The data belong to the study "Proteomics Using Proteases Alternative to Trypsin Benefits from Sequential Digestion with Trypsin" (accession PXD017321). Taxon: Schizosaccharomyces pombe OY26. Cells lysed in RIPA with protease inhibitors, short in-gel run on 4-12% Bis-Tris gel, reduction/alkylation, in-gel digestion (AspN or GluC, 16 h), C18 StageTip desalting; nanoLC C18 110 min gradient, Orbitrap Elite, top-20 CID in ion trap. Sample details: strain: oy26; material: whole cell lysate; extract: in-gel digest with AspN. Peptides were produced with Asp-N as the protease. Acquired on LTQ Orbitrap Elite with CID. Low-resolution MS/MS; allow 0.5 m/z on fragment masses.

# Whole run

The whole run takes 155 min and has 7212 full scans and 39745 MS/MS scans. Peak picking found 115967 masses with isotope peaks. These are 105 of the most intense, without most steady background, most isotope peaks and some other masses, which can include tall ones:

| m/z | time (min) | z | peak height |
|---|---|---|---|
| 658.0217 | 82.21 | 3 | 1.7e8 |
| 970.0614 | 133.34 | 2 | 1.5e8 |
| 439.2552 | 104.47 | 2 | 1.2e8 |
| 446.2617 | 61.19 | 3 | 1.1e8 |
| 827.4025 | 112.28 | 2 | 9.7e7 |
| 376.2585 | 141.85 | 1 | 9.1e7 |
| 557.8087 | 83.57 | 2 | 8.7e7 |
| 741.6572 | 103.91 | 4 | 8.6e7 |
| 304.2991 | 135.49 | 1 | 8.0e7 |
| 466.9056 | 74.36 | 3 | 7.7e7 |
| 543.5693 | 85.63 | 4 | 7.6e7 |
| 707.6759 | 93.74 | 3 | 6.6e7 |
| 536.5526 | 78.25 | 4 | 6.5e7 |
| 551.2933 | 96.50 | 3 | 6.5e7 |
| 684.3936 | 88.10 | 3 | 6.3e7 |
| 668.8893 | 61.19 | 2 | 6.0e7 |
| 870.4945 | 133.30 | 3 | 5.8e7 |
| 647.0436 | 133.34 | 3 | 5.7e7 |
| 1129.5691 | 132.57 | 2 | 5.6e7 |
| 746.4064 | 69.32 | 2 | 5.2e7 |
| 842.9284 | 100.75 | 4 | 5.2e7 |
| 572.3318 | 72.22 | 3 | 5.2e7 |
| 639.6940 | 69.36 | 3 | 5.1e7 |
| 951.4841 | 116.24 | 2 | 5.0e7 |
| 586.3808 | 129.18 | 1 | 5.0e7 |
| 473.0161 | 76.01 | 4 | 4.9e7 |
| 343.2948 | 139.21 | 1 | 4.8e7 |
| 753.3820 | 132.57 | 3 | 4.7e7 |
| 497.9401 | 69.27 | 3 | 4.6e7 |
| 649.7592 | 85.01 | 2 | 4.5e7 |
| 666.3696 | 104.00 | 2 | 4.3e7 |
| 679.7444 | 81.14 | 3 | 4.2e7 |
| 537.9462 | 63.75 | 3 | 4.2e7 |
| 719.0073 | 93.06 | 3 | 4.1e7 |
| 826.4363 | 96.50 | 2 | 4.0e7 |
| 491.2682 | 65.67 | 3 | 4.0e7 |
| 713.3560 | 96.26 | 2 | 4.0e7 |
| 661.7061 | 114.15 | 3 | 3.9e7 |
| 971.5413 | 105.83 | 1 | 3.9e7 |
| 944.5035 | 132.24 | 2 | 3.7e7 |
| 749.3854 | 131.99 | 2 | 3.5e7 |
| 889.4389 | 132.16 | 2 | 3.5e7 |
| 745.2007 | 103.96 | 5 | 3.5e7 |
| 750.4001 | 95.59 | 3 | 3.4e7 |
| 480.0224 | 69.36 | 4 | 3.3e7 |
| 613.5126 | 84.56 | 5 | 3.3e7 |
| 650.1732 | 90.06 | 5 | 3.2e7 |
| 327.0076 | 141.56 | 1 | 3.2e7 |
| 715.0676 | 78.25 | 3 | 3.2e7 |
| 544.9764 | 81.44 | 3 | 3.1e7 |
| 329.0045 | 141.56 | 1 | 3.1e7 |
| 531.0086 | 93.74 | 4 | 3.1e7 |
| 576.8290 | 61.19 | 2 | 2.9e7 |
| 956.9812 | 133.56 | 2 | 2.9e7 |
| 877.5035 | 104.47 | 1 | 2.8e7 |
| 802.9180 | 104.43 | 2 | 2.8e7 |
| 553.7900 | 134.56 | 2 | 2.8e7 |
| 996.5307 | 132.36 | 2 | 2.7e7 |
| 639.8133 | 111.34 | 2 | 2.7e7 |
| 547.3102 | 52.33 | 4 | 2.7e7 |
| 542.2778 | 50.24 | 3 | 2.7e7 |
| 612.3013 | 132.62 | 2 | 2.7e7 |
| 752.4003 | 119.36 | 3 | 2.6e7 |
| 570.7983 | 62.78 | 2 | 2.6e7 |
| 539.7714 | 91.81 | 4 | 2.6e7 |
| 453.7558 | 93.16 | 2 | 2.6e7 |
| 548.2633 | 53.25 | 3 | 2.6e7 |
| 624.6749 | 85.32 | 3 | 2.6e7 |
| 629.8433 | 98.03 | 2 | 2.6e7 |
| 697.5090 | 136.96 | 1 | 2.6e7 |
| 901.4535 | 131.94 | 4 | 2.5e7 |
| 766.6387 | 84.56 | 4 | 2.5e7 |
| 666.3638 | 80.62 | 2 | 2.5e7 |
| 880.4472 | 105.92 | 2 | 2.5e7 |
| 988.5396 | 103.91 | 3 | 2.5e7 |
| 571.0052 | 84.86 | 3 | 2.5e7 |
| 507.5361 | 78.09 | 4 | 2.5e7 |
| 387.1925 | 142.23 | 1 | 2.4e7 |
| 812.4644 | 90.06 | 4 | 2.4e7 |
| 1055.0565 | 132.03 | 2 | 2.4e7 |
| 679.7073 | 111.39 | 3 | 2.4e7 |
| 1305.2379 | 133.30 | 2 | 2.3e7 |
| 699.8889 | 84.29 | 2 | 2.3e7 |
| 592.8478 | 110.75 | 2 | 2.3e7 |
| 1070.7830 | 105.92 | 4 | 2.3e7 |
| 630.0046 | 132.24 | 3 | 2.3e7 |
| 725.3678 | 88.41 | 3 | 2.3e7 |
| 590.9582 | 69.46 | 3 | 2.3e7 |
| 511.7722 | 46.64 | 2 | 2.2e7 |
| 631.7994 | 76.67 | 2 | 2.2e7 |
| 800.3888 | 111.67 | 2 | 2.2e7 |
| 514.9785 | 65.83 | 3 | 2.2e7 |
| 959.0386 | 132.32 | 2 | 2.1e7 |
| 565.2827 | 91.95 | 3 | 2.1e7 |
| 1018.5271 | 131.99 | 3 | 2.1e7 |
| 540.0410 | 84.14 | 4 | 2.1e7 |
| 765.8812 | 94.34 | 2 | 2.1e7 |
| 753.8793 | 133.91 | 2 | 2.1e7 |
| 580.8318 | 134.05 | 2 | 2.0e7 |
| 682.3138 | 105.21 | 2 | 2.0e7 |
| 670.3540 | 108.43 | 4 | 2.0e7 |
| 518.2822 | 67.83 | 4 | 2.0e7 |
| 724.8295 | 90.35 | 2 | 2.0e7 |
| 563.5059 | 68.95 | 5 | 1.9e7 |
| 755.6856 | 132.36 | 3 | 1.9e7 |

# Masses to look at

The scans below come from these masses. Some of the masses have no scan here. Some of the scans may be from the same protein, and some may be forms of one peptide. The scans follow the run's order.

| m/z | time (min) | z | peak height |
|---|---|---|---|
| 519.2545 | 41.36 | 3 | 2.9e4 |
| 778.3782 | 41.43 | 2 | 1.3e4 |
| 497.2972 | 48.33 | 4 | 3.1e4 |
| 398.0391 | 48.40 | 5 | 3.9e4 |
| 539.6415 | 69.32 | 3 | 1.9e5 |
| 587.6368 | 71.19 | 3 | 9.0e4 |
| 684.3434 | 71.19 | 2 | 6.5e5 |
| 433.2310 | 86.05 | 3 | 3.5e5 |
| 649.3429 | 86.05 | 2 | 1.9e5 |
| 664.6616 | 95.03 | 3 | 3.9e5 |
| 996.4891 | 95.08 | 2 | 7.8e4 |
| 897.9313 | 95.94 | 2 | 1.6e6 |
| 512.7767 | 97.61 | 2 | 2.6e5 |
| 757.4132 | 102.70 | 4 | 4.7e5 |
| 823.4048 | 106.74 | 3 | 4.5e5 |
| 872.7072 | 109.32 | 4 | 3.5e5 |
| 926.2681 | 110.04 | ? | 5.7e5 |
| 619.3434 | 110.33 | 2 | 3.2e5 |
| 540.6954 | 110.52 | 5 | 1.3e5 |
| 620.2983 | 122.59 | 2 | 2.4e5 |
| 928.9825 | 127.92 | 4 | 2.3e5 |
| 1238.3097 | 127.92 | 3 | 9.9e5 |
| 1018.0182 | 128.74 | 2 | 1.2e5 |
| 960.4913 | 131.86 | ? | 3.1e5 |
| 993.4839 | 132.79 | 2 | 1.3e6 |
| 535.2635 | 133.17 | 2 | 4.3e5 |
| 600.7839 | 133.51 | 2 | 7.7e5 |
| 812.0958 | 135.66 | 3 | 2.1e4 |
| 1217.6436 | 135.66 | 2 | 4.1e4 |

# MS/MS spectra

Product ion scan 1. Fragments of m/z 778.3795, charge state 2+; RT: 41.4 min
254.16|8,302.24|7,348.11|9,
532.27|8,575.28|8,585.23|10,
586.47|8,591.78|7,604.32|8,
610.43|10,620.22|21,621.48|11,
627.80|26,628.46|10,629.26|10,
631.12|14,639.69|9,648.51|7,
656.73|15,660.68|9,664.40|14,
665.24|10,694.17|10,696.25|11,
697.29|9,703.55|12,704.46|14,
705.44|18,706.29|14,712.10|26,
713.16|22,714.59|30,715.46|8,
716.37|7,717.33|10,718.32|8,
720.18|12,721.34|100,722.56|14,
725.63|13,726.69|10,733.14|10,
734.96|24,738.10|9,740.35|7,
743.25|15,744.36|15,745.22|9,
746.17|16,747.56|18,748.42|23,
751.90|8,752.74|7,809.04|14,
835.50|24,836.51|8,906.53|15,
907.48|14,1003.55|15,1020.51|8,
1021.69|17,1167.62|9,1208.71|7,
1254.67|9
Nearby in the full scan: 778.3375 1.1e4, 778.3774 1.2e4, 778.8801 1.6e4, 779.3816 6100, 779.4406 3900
Peptide call: DWSFNASKSGKSNK (almost certain, 99%)
Assignments: 721.34 (b6), 835.50 (y8), 748.42 (y7), 620.22 (y6), 1003.55 (y10-NH3), 906.53 (y9), 1167.62 (y11), 348.11 (y3), 1254.67 (y12), 575.28 (y11-H2O^2), 1020.51 (y10), 836.51 (y8 isotope), 1208.71 (b11), 302.24 (b2), 648.51 (b12^2)

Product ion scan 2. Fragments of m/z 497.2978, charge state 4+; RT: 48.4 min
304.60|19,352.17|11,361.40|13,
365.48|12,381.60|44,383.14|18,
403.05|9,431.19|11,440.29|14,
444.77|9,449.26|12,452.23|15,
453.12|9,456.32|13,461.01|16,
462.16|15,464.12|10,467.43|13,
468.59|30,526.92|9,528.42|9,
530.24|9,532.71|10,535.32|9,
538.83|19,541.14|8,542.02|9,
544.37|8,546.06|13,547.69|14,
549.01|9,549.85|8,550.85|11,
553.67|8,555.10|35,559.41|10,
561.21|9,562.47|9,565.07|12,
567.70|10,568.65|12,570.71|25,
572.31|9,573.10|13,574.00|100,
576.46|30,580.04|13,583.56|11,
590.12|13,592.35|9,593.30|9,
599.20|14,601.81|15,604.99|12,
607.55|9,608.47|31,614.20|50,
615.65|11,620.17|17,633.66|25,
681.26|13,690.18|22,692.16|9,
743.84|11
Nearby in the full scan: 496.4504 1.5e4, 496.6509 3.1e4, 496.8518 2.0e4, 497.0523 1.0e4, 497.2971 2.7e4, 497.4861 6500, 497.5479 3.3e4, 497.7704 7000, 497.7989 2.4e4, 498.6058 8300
Peptide call: DRAHKIMQKTYLKIIK (almost certain, 99%)
Assignments: 614.20 (b15^3 or y5), 555.10 (b9^2), 608.47 (b5), 633.66 (y10^2), 690.18 (y11^2)

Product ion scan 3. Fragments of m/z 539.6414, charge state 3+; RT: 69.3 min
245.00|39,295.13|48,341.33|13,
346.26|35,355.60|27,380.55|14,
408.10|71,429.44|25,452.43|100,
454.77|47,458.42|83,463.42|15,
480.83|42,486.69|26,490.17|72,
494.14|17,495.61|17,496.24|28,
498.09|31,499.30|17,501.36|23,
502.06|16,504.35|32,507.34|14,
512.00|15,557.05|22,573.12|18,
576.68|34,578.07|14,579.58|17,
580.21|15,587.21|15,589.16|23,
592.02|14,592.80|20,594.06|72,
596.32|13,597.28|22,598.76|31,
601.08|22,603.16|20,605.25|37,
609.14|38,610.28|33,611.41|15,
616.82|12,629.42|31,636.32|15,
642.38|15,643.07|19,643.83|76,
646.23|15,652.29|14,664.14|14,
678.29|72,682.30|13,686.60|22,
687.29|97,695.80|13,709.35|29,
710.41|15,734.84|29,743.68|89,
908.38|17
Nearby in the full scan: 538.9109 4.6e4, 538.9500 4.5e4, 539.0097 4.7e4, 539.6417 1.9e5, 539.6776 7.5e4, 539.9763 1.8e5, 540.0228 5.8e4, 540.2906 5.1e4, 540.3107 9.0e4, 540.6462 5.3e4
Peptide call: DRIPKVPENHVSLI (almost certain, 99%)
Assignments: 687.29 (b12^2), 743.68 (b13^2), 458.42 (b12^3), 643.83 (b11^2), 594.06 (b10^2), 454.77 (y8^2), 245.00 (y2), 504.35 (y9^2), 709.35 (b6), 908.38 (y8), 710.41 (b6 isotope), 682.30 (y6), 616.82 (y11^2)

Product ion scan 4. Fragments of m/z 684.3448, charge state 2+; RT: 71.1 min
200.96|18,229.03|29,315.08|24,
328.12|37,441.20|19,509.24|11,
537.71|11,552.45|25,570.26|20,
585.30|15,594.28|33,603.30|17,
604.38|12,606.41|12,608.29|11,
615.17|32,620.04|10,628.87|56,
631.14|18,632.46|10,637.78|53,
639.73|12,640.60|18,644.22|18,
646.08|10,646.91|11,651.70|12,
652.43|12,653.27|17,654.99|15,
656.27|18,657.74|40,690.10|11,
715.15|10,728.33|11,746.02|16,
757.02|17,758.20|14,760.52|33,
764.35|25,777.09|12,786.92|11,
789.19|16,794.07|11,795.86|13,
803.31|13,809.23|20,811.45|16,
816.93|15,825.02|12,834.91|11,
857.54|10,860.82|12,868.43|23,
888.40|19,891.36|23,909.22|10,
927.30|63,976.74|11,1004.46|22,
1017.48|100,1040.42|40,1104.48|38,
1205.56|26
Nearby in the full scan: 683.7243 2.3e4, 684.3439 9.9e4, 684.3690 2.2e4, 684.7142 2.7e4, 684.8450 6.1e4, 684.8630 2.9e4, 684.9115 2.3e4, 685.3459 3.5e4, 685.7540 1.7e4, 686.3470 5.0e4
Peptide call: DLVIYRQESTSG (almost certain, 99%)
Assignments: 1017.48 (b8), 927.30 (y8), 1040.42 (y9), 1104.48 (b9), 328.12 (b3), 760.52 (b6), 229.03 (b2), 1205.56 (b10), 764.35 (y7), 570.26 (y10^2), 441.20 (b4), 888.40 (b7), 200.96 (a2), 608.29 (y6), 646.91 (b11^2)

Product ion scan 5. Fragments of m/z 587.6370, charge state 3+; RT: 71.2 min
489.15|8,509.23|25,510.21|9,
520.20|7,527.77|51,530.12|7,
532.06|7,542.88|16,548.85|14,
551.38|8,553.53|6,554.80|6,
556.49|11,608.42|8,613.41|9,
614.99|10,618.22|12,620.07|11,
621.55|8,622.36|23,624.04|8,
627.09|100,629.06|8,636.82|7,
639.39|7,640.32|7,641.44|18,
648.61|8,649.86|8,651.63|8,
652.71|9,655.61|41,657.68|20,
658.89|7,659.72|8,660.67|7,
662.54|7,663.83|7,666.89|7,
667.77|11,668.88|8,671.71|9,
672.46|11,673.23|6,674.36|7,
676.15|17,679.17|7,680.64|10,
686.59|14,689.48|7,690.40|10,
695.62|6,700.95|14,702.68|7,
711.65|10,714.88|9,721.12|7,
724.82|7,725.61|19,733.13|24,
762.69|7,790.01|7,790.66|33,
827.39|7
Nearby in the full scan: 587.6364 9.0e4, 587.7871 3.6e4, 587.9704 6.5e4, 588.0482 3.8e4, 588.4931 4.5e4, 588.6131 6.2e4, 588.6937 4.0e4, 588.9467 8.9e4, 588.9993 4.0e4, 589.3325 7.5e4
Peptide call: DRSFALHKVVVPDDY (almost certain, 99%)
Assignments: 627.09 (b11^2), 527.77 (b9^2), 790.66 (b14^2), 509.23 (y4), 733.13 (b13^2), 690.40 (b6), 510.21 (y4 isotope), 608.42 (y5), 827.39 (b7)

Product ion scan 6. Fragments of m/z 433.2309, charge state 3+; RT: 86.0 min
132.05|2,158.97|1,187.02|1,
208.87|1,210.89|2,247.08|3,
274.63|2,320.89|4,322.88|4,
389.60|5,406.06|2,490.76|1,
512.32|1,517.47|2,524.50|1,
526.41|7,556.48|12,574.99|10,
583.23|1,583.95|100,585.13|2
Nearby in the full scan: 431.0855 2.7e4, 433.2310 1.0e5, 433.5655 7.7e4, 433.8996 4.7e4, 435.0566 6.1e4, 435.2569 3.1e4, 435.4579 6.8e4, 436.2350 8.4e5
Peptide call: DANKFSKFIDI (highly likely, 90%)
Assignments: 583.95 (b10^2), 556.48 (y9^2), 574.99 (b10-H2O^2), 526.41 (b9^2), 247.08 (y2), 517.47 (b9-H2O^2), 132.05 (y1)

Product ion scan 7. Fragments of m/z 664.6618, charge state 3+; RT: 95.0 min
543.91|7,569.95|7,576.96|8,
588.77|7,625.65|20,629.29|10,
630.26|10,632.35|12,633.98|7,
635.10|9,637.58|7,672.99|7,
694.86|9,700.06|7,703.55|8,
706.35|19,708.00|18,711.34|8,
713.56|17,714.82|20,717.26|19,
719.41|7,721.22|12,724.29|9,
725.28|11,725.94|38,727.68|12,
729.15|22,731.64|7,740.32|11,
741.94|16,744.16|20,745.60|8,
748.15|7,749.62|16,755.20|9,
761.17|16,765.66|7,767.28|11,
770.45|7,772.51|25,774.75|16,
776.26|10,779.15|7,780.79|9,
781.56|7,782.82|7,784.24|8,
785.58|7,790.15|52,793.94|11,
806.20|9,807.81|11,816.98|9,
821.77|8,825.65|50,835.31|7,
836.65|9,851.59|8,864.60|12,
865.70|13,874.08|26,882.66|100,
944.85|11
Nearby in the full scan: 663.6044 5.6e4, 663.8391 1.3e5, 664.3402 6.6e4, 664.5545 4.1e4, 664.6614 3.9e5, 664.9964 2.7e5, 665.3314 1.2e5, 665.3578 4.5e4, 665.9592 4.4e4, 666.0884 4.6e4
Peptide call: DLNAEEAYSHLTTPVFGK (almost certain, 99%)
Assignments: 882.66 (y16^2), 790.15 (y14^2), 825.65 (y15^2), 725.28 (b7-H2O or y13^2), 672.99 (b12^2), 543.91 (y10^2)

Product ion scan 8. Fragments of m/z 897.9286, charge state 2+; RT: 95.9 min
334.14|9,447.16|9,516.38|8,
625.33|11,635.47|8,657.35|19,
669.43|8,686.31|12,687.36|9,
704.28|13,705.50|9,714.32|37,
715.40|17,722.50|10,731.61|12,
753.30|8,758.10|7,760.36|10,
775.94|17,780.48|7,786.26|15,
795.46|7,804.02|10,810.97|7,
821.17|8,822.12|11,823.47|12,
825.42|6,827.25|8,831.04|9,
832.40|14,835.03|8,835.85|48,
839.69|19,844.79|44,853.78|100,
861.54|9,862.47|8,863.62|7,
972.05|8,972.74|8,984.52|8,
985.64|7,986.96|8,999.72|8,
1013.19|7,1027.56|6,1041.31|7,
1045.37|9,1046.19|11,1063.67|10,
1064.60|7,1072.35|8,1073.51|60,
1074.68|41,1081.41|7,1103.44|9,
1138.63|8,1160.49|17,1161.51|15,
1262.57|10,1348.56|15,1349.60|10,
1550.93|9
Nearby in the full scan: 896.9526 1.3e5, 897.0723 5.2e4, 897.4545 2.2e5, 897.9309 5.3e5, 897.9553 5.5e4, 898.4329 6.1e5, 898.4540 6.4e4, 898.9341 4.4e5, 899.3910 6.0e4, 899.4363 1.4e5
Peptide call: DAFLSTSPDFGPGKEGVA (almost certain, 99%)
Assignments: 853.78 (b17^2), 1073.51 (y11), 1074.68 (y11 isotope), 714.32 (y8), 657.35 (y7), 1160.49 (y12), 715.40 (y8 isotope), 1348.56 (y14), 1161.51 (y12 isotope), 704.28 (b7-H2O), 731.61 (y15^2), 1349.60 (y14 isotope), 804.02 (b16^2), 447.16 (b4), 861.54 (y9), 334.14 (b3), 1138.63 (b11), 1081.41 (b10)

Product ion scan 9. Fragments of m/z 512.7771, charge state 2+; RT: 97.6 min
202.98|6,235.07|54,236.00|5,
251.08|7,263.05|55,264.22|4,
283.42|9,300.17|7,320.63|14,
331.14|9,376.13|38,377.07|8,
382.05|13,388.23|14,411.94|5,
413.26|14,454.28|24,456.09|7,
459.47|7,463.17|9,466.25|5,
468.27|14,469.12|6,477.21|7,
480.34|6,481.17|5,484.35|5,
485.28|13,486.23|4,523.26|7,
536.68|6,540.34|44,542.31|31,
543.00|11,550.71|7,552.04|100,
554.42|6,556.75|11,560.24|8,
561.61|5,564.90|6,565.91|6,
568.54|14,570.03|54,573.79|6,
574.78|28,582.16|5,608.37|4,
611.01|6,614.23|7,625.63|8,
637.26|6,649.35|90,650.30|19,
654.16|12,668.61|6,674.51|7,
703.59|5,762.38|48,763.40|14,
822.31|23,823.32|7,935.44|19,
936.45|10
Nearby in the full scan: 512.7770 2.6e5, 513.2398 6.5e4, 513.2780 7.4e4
Peptide call: DFLFNGKLA (almost certain, 99%)
Assignments: 649.35 (y6), 263.05 (b2), 235.07 (a2), 762.38 (y7), 376.13 (b3), 822.31 (b7), 935.44 (b8), 650.30 (y6 isotope), 468.27 (b8^2), 388.23 (y4), 763.40 (y7 isotope), 485.28 (y5-NH3), 936.45 (b8 isotope), 331.14 (y3), 377.07 (b3 isotope), 523.26 (b4), 823.32 (b7 isotope), 202.98 (y2), 637.26 (b5), 486.23 (y5-NH3 isotope)

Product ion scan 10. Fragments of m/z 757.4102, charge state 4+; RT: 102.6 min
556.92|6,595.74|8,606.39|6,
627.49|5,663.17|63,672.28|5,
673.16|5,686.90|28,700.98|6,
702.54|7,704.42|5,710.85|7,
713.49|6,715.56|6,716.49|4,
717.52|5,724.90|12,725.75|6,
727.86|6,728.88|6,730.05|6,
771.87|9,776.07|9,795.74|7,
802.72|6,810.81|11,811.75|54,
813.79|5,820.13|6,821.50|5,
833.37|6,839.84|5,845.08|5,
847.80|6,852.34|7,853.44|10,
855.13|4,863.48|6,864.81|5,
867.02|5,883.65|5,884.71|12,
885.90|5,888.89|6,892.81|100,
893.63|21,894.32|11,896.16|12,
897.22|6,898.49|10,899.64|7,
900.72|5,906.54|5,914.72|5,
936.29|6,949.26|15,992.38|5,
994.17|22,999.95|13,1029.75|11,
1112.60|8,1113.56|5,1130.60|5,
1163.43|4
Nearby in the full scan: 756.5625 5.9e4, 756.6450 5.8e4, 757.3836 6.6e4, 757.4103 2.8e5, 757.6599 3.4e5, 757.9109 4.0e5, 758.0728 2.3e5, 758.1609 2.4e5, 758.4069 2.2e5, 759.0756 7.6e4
Peptide call: DLLKTMPVMTIYTASRTLQGAEVRKGF (highly likely, 90%)
Assignments: 892.81 (y16^2), 949.26 (y17^2), 999.95 (y18^2), 896.16 (y24^3), 724.90 (y13^2), 1029.75 (b9), 853.44 (y23^3), 898.49 (b8), 776.07 (y21^3), 595.74 (y16^3), 702.54 (b6), 899.64 (b8 isotope), 606.39 (y5), 863.48 (y8), 1130.60 (b10)

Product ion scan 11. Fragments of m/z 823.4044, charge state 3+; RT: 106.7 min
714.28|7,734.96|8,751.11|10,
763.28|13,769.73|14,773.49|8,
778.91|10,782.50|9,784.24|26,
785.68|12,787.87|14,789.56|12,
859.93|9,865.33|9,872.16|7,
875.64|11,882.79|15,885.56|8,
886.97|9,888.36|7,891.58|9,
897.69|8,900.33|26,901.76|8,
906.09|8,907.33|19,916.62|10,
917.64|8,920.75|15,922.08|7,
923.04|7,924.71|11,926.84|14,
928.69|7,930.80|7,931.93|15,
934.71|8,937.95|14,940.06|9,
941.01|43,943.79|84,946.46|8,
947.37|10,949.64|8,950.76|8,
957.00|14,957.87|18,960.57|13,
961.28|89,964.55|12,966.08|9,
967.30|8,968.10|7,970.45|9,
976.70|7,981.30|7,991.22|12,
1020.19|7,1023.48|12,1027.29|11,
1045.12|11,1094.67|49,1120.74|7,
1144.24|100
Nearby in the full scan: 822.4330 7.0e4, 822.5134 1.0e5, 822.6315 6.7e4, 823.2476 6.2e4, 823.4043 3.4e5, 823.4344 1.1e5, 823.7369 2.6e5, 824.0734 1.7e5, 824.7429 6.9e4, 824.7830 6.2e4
Peptide call: DLNAEEAYSHLTTPVFGKDVVY (highly likely, 90%)
Assignments: 1144.24 (b21^2), 1094.67 (b20^2), 1023.48 (y9), 1045.12 (b19^2), 888.36 (b8-H2O), 1120.74 (y20^2)

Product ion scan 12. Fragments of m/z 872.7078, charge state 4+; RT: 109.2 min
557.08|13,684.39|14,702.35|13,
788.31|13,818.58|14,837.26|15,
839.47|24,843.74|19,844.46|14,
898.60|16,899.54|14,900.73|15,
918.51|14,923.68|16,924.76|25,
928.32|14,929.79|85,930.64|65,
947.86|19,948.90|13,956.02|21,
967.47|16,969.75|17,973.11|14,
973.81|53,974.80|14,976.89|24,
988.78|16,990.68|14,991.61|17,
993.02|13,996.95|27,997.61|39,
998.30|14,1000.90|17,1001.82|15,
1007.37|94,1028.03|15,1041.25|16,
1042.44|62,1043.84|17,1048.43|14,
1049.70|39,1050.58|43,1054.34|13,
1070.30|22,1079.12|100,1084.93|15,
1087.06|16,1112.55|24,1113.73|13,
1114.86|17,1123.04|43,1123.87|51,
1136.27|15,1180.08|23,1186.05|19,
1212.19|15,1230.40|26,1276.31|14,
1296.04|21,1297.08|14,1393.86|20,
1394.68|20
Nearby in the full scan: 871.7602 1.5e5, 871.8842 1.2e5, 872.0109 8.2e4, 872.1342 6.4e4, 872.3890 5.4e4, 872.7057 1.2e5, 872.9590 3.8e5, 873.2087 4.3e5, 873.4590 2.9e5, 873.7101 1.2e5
Compared with scan 10, the neutral mass is about 461.19 Da heavier. Shared peaks include that scan's b6 and b8. Shifted by that mass, divided by the ion's charge: that scan's y16^2 to 1123.04 (y21^2 here), y18^2 to 1230.40 (y23^2 here), y21^3 to 929.79 (y26^3 here), y24^3 to 1049.70 (y29^3 here).
Peptide call: DLLKTMPVMTIYTASRTLQGAEVRKGFDAGFA (highly likely, 90%)
Assignments: 929.79 (y26^3), 1050.58 (y10-NH3), 1123.04 (y21^2), 1049.70 (y29^3), 1230.40 (y23^2), 1112.55 (b10-H2O), 1296.04 (y24^2), 1393.86 (y26^2 or b25-H2O^2), 898.60 (b8), 684.39 (y7 or b6-H2O), 1113.73 (b10-H2O isotope), 702.35 (b6)

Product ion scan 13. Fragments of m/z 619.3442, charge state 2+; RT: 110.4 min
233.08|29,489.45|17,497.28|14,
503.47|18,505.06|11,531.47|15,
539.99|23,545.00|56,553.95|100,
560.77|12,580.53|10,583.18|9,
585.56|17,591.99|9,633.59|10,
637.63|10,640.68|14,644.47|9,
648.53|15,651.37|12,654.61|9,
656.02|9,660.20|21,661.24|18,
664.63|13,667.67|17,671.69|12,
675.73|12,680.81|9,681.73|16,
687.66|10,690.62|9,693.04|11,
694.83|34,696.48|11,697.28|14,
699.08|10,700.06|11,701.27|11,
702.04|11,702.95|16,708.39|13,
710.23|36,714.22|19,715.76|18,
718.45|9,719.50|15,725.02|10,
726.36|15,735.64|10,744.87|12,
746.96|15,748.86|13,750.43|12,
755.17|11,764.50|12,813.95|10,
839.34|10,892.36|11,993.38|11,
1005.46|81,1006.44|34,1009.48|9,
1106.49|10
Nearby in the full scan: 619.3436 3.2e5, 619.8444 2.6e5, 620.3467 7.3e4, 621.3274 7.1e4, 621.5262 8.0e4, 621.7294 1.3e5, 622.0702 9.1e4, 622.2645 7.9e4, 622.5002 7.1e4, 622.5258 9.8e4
Peptide call: DLGLLHENITL (almost certain, 99%)
Assignments: 553.95 (b10^2), 1005.46 (b9), 1006.44 (b9 isotope), 233.08 (y2), 726.36 (y6), 892.36 (b8), 839.34 (y7), 1106.49 (b10), 1009.48 (y9)

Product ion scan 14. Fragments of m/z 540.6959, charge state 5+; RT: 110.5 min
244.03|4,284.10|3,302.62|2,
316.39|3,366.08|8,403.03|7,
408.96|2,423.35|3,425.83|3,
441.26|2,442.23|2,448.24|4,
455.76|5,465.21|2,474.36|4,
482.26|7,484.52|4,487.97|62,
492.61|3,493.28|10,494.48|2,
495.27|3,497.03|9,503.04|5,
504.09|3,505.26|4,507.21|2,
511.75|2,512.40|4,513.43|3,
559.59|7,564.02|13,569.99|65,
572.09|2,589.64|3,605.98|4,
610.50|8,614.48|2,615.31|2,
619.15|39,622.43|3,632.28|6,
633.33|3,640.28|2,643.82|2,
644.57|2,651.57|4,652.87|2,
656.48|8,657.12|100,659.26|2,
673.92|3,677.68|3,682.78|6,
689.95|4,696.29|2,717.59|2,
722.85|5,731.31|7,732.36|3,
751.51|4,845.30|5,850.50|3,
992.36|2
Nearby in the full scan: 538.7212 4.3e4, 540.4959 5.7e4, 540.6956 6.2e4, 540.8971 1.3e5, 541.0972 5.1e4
Peptide call: DQGFSPVNFVFPWLPLPRNRRR as its M+1 isotope (highly likely, 90%)
Assignments: 657.12 (y15^3), 569.99 (y13^3), 487.97 (y11^3), 497.03 (b9^2), 731.31 (b7), 632.28 (b6), 448.24 (b4), 244.03 (b2), 633.33 (b6 isotope), 732.36 (b7 isotope), 992.36 (b9)

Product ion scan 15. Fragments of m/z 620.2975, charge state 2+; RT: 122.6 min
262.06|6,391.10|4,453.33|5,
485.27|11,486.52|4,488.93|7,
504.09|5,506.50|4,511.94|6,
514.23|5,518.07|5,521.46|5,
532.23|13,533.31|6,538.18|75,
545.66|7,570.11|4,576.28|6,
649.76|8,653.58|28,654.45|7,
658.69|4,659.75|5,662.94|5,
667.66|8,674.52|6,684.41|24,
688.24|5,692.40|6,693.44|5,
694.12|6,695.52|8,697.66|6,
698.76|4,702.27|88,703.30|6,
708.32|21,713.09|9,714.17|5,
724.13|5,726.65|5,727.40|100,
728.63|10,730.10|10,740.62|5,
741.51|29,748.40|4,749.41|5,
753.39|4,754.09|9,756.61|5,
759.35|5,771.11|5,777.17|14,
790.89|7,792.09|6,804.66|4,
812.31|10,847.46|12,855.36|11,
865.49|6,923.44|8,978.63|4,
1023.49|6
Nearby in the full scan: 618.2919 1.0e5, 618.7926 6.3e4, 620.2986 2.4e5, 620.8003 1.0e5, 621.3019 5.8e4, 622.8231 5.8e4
Peptide call: DTPAFGIYLNE (almost certain, 99%)
Assignments: 702.27 (b7), 538.18 (y4), 684.41 (b7-H2O), 708.32 (y6), 532.23 (b5), 847.46 (b8-H2O), 855.36 (y7), 1023.49 (y9), 865.49 (b8), 262.06 (y2), 703.30 (b7 isotope), 533.31 (b5 isotope), 514.23 (b5-H2O)

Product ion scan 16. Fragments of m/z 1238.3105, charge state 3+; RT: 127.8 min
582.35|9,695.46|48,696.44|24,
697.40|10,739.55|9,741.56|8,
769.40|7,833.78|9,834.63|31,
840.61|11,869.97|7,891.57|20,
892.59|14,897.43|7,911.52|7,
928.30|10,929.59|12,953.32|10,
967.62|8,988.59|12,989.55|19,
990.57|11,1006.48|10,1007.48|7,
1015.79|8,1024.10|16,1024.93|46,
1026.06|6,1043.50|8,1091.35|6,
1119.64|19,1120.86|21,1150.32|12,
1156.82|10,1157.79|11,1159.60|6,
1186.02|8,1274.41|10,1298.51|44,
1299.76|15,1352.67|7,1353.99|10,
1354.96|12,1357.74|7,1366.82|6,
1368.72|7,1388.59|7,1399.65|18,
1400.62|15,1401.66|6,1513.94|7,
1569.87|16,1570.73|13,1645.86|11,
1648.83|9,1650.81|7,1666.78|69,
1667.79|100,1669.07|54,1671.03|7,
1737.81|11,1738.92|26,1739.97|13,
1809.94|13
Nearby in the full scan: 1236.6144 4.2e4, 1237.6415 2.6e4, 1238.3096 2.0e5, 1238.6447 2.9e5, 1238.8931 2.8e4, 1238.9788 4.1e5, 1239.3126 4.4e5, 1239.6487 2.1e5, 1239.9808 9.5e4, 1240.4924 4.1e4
Peptide call: DLPVPGSKIVIPANNYLLAAPGLTATEEEYFTHAT (highly likely, 90%)
Assignments: 1666.78 (y15), 1298.51 (y11), 1119.64 (b11), 989.55 (b10-NH3), 1399.65 (y12), 1024.10 (b20^2), 1400.62 (y12 isotope), 988.59 (b19^2 or b10-H2O), 1157.79 (b23^2), 1737.81 (y16), 990.57 (b10-NH3 isotope), 953.32 (b18^2), 1156.82 (y21^2), 1006.48 (b10), 1353.99 (y25^2), 1648.83 (y15-H2O), 739.55 (y6), 1007.48 (b10 isotope)

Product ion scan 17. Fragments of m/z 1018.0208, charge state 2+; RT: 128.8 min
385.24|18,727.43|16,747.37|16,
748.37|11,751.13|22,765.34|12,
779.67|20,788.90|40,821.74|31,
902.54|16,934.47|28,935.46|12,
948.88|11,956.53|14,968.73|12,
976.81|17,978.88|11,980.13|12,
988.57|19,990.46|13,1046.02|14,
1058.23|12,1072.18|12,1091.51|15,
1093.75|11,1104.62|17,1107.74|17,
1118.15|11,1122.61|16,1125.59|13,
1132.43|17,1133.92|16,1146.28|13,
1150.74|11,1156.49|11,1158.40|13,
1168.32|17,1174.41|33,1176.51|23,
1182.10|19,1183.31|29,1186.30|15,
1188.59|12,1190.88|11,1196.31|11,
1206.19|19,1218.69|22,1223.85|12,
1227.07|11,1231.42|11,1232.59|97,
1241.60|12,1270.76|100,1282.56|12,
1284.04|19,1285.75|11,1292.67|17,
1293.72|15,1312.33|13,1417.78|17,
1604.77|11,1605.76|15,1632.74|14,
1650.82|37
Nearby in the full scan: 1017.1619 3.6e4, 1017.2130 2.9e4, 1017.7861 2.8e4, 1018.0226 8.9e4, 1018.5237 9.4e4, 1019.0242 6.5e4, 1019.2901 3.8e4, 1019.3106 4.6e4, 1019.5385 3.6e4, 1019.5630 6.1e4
Peptide call: DC(cam)LQTFPSAISSIMVPLR (about even, 60%)
Assignments: 1270.76 (y12), 1650.82 (b15), 385.24 (y3), 1417.78 (y13), 747.37 (b6-H2O), 902.54 (y8), 1632.74 (b15-H2O), 765.34 (b6)

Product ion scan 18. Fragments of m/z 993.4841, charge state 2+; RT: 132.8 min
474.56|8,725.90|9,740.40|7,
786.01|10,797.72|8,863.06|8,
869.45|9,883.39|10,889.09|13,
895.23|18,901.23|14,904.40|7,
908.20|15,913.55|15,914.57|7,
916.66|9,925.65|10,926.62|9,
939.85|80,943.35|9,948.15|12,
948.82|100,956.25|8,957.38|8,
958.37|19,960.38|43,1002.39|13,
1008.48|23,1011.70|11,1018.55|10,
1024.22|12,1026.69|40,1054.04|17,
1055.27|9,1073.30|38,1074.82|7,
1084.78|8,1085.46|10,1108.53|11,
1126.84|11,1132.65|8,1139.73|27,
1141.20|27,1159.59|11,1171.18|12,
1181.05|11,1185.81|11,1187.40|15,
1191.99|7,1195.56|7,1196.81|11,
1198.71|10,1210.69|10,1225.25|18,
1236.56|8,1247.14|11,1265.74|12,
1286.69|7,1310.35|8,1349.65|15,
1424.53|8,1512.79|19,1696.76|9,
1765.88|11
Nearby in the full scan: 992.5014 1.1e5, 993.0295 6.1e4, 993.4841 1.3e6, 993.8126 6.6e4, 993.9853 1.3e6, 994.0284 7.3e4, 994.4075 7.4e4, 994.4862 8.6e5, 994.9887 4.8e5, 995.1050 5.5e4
Peptide call: DTGTVYIYLPEDTVESIA (highly likely, 90%)
Assignments: 960.38 (y9), 1026.69 (b9), 1073.30 (y10), 1008.48 (b9-H2O), 1512.79 (y13), 895.23 (b8-H2O), 913.55 (b8), 1349.65 (y12 or b12-H2O), 1765.88 (b16-H2O), 1696.76 (b15), 1236.56 (y11), 914.57 (b8 isotope)

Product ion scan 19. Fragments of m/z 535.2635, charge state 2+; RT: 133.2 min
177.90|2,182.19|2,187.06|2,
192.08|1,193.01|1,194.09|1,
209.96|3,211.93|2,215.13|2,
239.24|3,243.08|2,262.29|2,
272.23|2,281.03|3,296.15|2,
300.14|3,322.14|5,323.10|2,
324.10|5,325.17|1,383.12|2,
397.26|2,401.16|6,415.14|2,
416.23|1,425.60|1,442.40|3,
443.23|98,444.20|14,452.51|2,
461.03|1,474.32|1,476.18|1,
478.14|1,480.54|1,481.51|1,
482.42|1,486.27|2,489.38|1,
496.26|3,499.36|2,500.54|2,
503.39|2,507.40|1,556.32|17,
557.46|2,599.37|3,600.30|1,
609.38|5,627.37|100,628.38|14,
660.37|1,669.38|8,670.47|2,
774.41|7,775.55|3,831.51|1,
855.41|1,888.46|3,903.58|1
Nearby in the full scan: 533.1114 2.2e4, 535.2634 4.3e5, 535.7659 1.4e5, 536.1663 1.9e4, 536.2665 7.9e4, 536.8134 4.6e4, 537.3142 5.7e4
Peptide call: DVGELIFGGY (almost certain, 99%)
Assignments: 627.37 (b6), 443.23 (y4), 556.32 (y5), 628.38 (b6 isotope), 444.20 (y4 isotope), 669.38 (y6), 774.41 (b7), 401.16 (b4), 609.38 (b6-H2O), 239.24 (y2), 599.37 (a6), 888.46 (b9), 496.26 (b5-H2O), 775.55 (b7 isotope), 215.13 (b2), 296.15 (y3), 182.19 (y1), 557.46 (y5 isotope), 670.47 (y6 isotope)

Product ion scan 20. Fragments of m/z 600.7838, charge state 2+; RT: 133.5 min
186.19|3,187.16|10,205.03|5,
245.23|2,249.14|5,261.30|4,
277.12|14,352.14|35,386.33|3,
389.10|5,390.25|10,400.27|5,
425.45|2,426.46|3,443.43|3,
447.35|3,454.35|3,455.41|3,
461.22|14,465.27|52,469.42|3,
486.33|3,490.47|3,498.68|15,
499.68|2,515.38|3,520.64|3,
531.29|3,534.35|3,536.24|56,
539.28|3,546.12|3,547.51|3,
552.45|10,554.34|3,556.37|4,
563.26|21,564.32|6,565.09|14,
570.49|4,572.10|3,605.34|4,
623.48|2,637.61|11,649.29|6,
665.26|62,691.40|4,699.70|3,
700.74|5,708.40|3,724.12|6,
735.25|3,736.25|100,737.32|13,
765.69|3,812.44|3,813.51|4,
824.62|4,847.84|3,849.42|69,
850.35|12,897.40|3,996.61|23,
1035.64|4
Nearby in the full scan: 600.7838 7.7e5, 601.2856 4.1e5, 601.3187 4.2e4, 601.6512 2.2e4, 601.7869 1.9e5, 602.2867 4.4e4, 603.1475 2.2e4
Peptide call: DIC(cam)YLALFEG (almost certain, 99%)
Assignments: 736.25 (b6), 849.42 (b7), 665.26 (b5), 536.24 (y5), 465.27 (y4), 352.14 (y3), 996.61 (b8), 737.32 (b6 isotope), 850.35 (b7 isotope), 649.29 (y6), 389.10 (b3), 205.03 (y2), 812.44 (y7)

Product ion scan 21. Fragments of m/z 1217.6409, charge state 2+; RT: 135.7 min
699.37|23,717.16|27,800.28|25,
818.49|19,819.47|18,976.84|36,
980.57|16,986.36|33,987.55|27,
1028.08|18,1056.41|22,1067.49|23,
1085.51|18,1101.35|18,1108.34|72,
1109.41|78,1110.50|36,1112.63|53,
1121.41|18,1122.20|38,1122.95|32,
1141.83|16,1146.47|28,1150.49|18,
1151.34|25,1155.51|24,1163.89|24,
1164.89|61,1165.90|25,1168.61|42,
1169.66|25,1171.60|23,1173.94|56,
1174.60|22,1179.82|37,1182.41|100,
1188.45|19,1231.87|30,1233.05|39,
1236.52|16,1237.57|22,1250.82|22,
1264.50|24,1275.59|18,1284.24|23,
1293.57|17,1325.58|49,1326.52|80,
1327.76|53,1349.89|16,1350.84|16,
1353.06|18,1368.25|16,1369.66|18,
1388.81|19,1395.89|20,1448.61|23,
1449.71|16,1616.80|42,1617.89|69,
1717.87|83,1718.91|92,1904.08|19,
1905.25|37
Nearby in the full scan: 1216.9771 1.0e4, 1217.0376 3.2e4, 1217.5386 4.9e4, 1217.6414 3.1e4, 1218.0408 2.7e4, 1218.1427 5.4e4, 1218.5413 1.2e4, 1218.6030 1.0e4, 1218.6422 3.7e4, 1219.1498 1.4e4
Peptide call: DSSQISVTPGIIGLSVAMTITGISS (highly likely, 90%)
Assignments: 1718.91 (y18 isotope), 1717.87 (y18), 1616.80 (y17), 1179.82 (y12), 717.16 (b7), 800.28 (b8-H2O), 1067.49 (b11-H2O), 699.37 (b7-H2O), 1237.57 (b13-H2O), 818.49 (b8), 1904.08 (y20), 1085.51 (b11), 1349.89 (y14), 1236.52 (y13), 1350.84 (y14 isotope)

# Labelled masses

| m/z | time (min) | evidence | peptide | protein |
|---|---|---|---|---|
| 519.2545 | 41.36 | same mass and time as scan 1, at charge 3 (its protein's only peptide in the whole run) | DWSFNASKSGKSNK | SPAC57A7.06 (rests on one peptide) |
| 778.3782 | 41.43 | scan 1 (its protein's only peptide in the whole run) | DWSFNASKSGKSNK | SPAC57A7.06 (rests on one peptide) |
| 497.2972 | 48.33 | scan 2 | DRAHKIMQKTYLKIIK | erg11 |
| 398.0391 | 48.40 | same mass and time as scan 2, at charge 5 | DRAHKIMQKTYLKIIK | erg11 |
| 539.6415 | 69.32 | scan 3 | DRIPKVPENHVSLI | SPBC12C2.03c |
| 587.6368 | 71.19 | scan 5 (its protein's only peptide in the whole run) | DRSFALHKVVVPDDY | SPAC17H9.02 (rests on one peptide) |
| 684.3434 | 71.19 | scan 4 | DLVIYRQESTSG | sxa1 |
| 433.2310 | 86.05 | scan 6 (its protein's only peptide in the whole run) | DANKFSKFIDI | SPBC21C3.12c (rests on one peptide) |
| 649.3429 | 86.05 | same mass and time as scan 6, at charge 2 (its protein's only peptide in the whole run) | DANKFSKFIDI | SPBC21C3.12c (rests on one peptide) |
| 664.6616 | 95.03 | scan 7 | DLNAEEAYSHLTTPVFGK | erg11 |
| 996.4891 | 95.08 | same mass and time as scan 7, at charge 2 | DLNAEEAYSHLTTPVFGK | erg11 |
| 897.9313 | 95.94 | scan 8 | DAFLSTSPDFGPGKEGVA | erg11 |
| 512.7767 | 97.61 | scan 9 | DFLFNGKLA | erg11 |
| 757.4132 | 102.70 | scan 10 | DLLKTMPVMTIYTASRTLQGAEVRKGF | erg11 |
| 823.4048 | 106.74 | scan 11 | DLNAEEAYSHLTTPVFGKDVVY | erg11 |
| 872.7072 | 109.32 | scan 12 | DLLKTMPVMTIYTASRTLQGAEVRKGFDAGFA | erg11 |
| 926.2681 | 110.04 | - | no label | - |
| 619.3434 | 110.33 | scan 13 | DLGLLHENITL | SPBC12C2.03c |
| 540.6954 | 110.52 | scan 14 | DQGFSPVNFVFPWLPLPRNRRR as its M+1 isotope | erg11 |
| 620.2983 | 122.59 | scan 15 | DTPAFGIYLNE | sxa1 |
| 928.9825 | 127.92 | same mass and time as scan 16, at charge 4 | DLPVPGSKIVIPANNYLLAAPGLTATEEEYFTHAT | erg11 |
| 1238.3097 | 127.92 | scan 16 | DLPVPGSKIVIPANNYLLAAPGLTATEEEYFTHAT | erg11 |
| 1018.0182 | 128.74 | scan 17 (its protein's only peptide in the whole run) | DC(cam)LQTFPSAISSIMVPLR (uncertain) | uso1, if the peptide is right (rests on one peptide) |
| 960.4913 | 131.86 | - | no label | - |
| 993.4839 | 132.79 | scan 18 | DTGTVYIYLPEDTVESIA | sxa1 |
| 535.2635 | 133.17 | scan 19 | DVGELIFGGY | sxa1 |
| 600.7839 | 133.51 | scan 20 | DIC(cam)YLALFEG | sxa1 |
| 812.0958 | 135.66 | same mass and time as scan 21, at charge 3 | DSSQISVTPGIIGLSVAMTITGISS | sxa1 |
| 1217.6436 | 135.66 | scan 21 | DSSQISVTPGIIGLSVAMTITGISS | sxa1 |

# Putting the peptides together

- Scans 2, 7, 8, 9, 10, 11, 12, 14 and 16: 9 peptides of Lanosterol 14-alpha demethylase erg11 (erg11, Q09736). These scans cover residues 87-117, 152-201, 208-245 and 363-397 of its 495 residues.
- Scans 3 and 13: 2 peptides of Uncharacterized FAD-binding protein C12C2.03c (SPBC12C2.03c, Q09744). These scans cover residues 78-102 of its 571 residues.
- Scans 4, 15, 18, 19, 20 and 21: 6 peptides of Aspartic proteinase sxa1 (sxa1, P32834). These scans cover residues 198-222, 245-265, 325-342 and 384-405 of its 533 residues.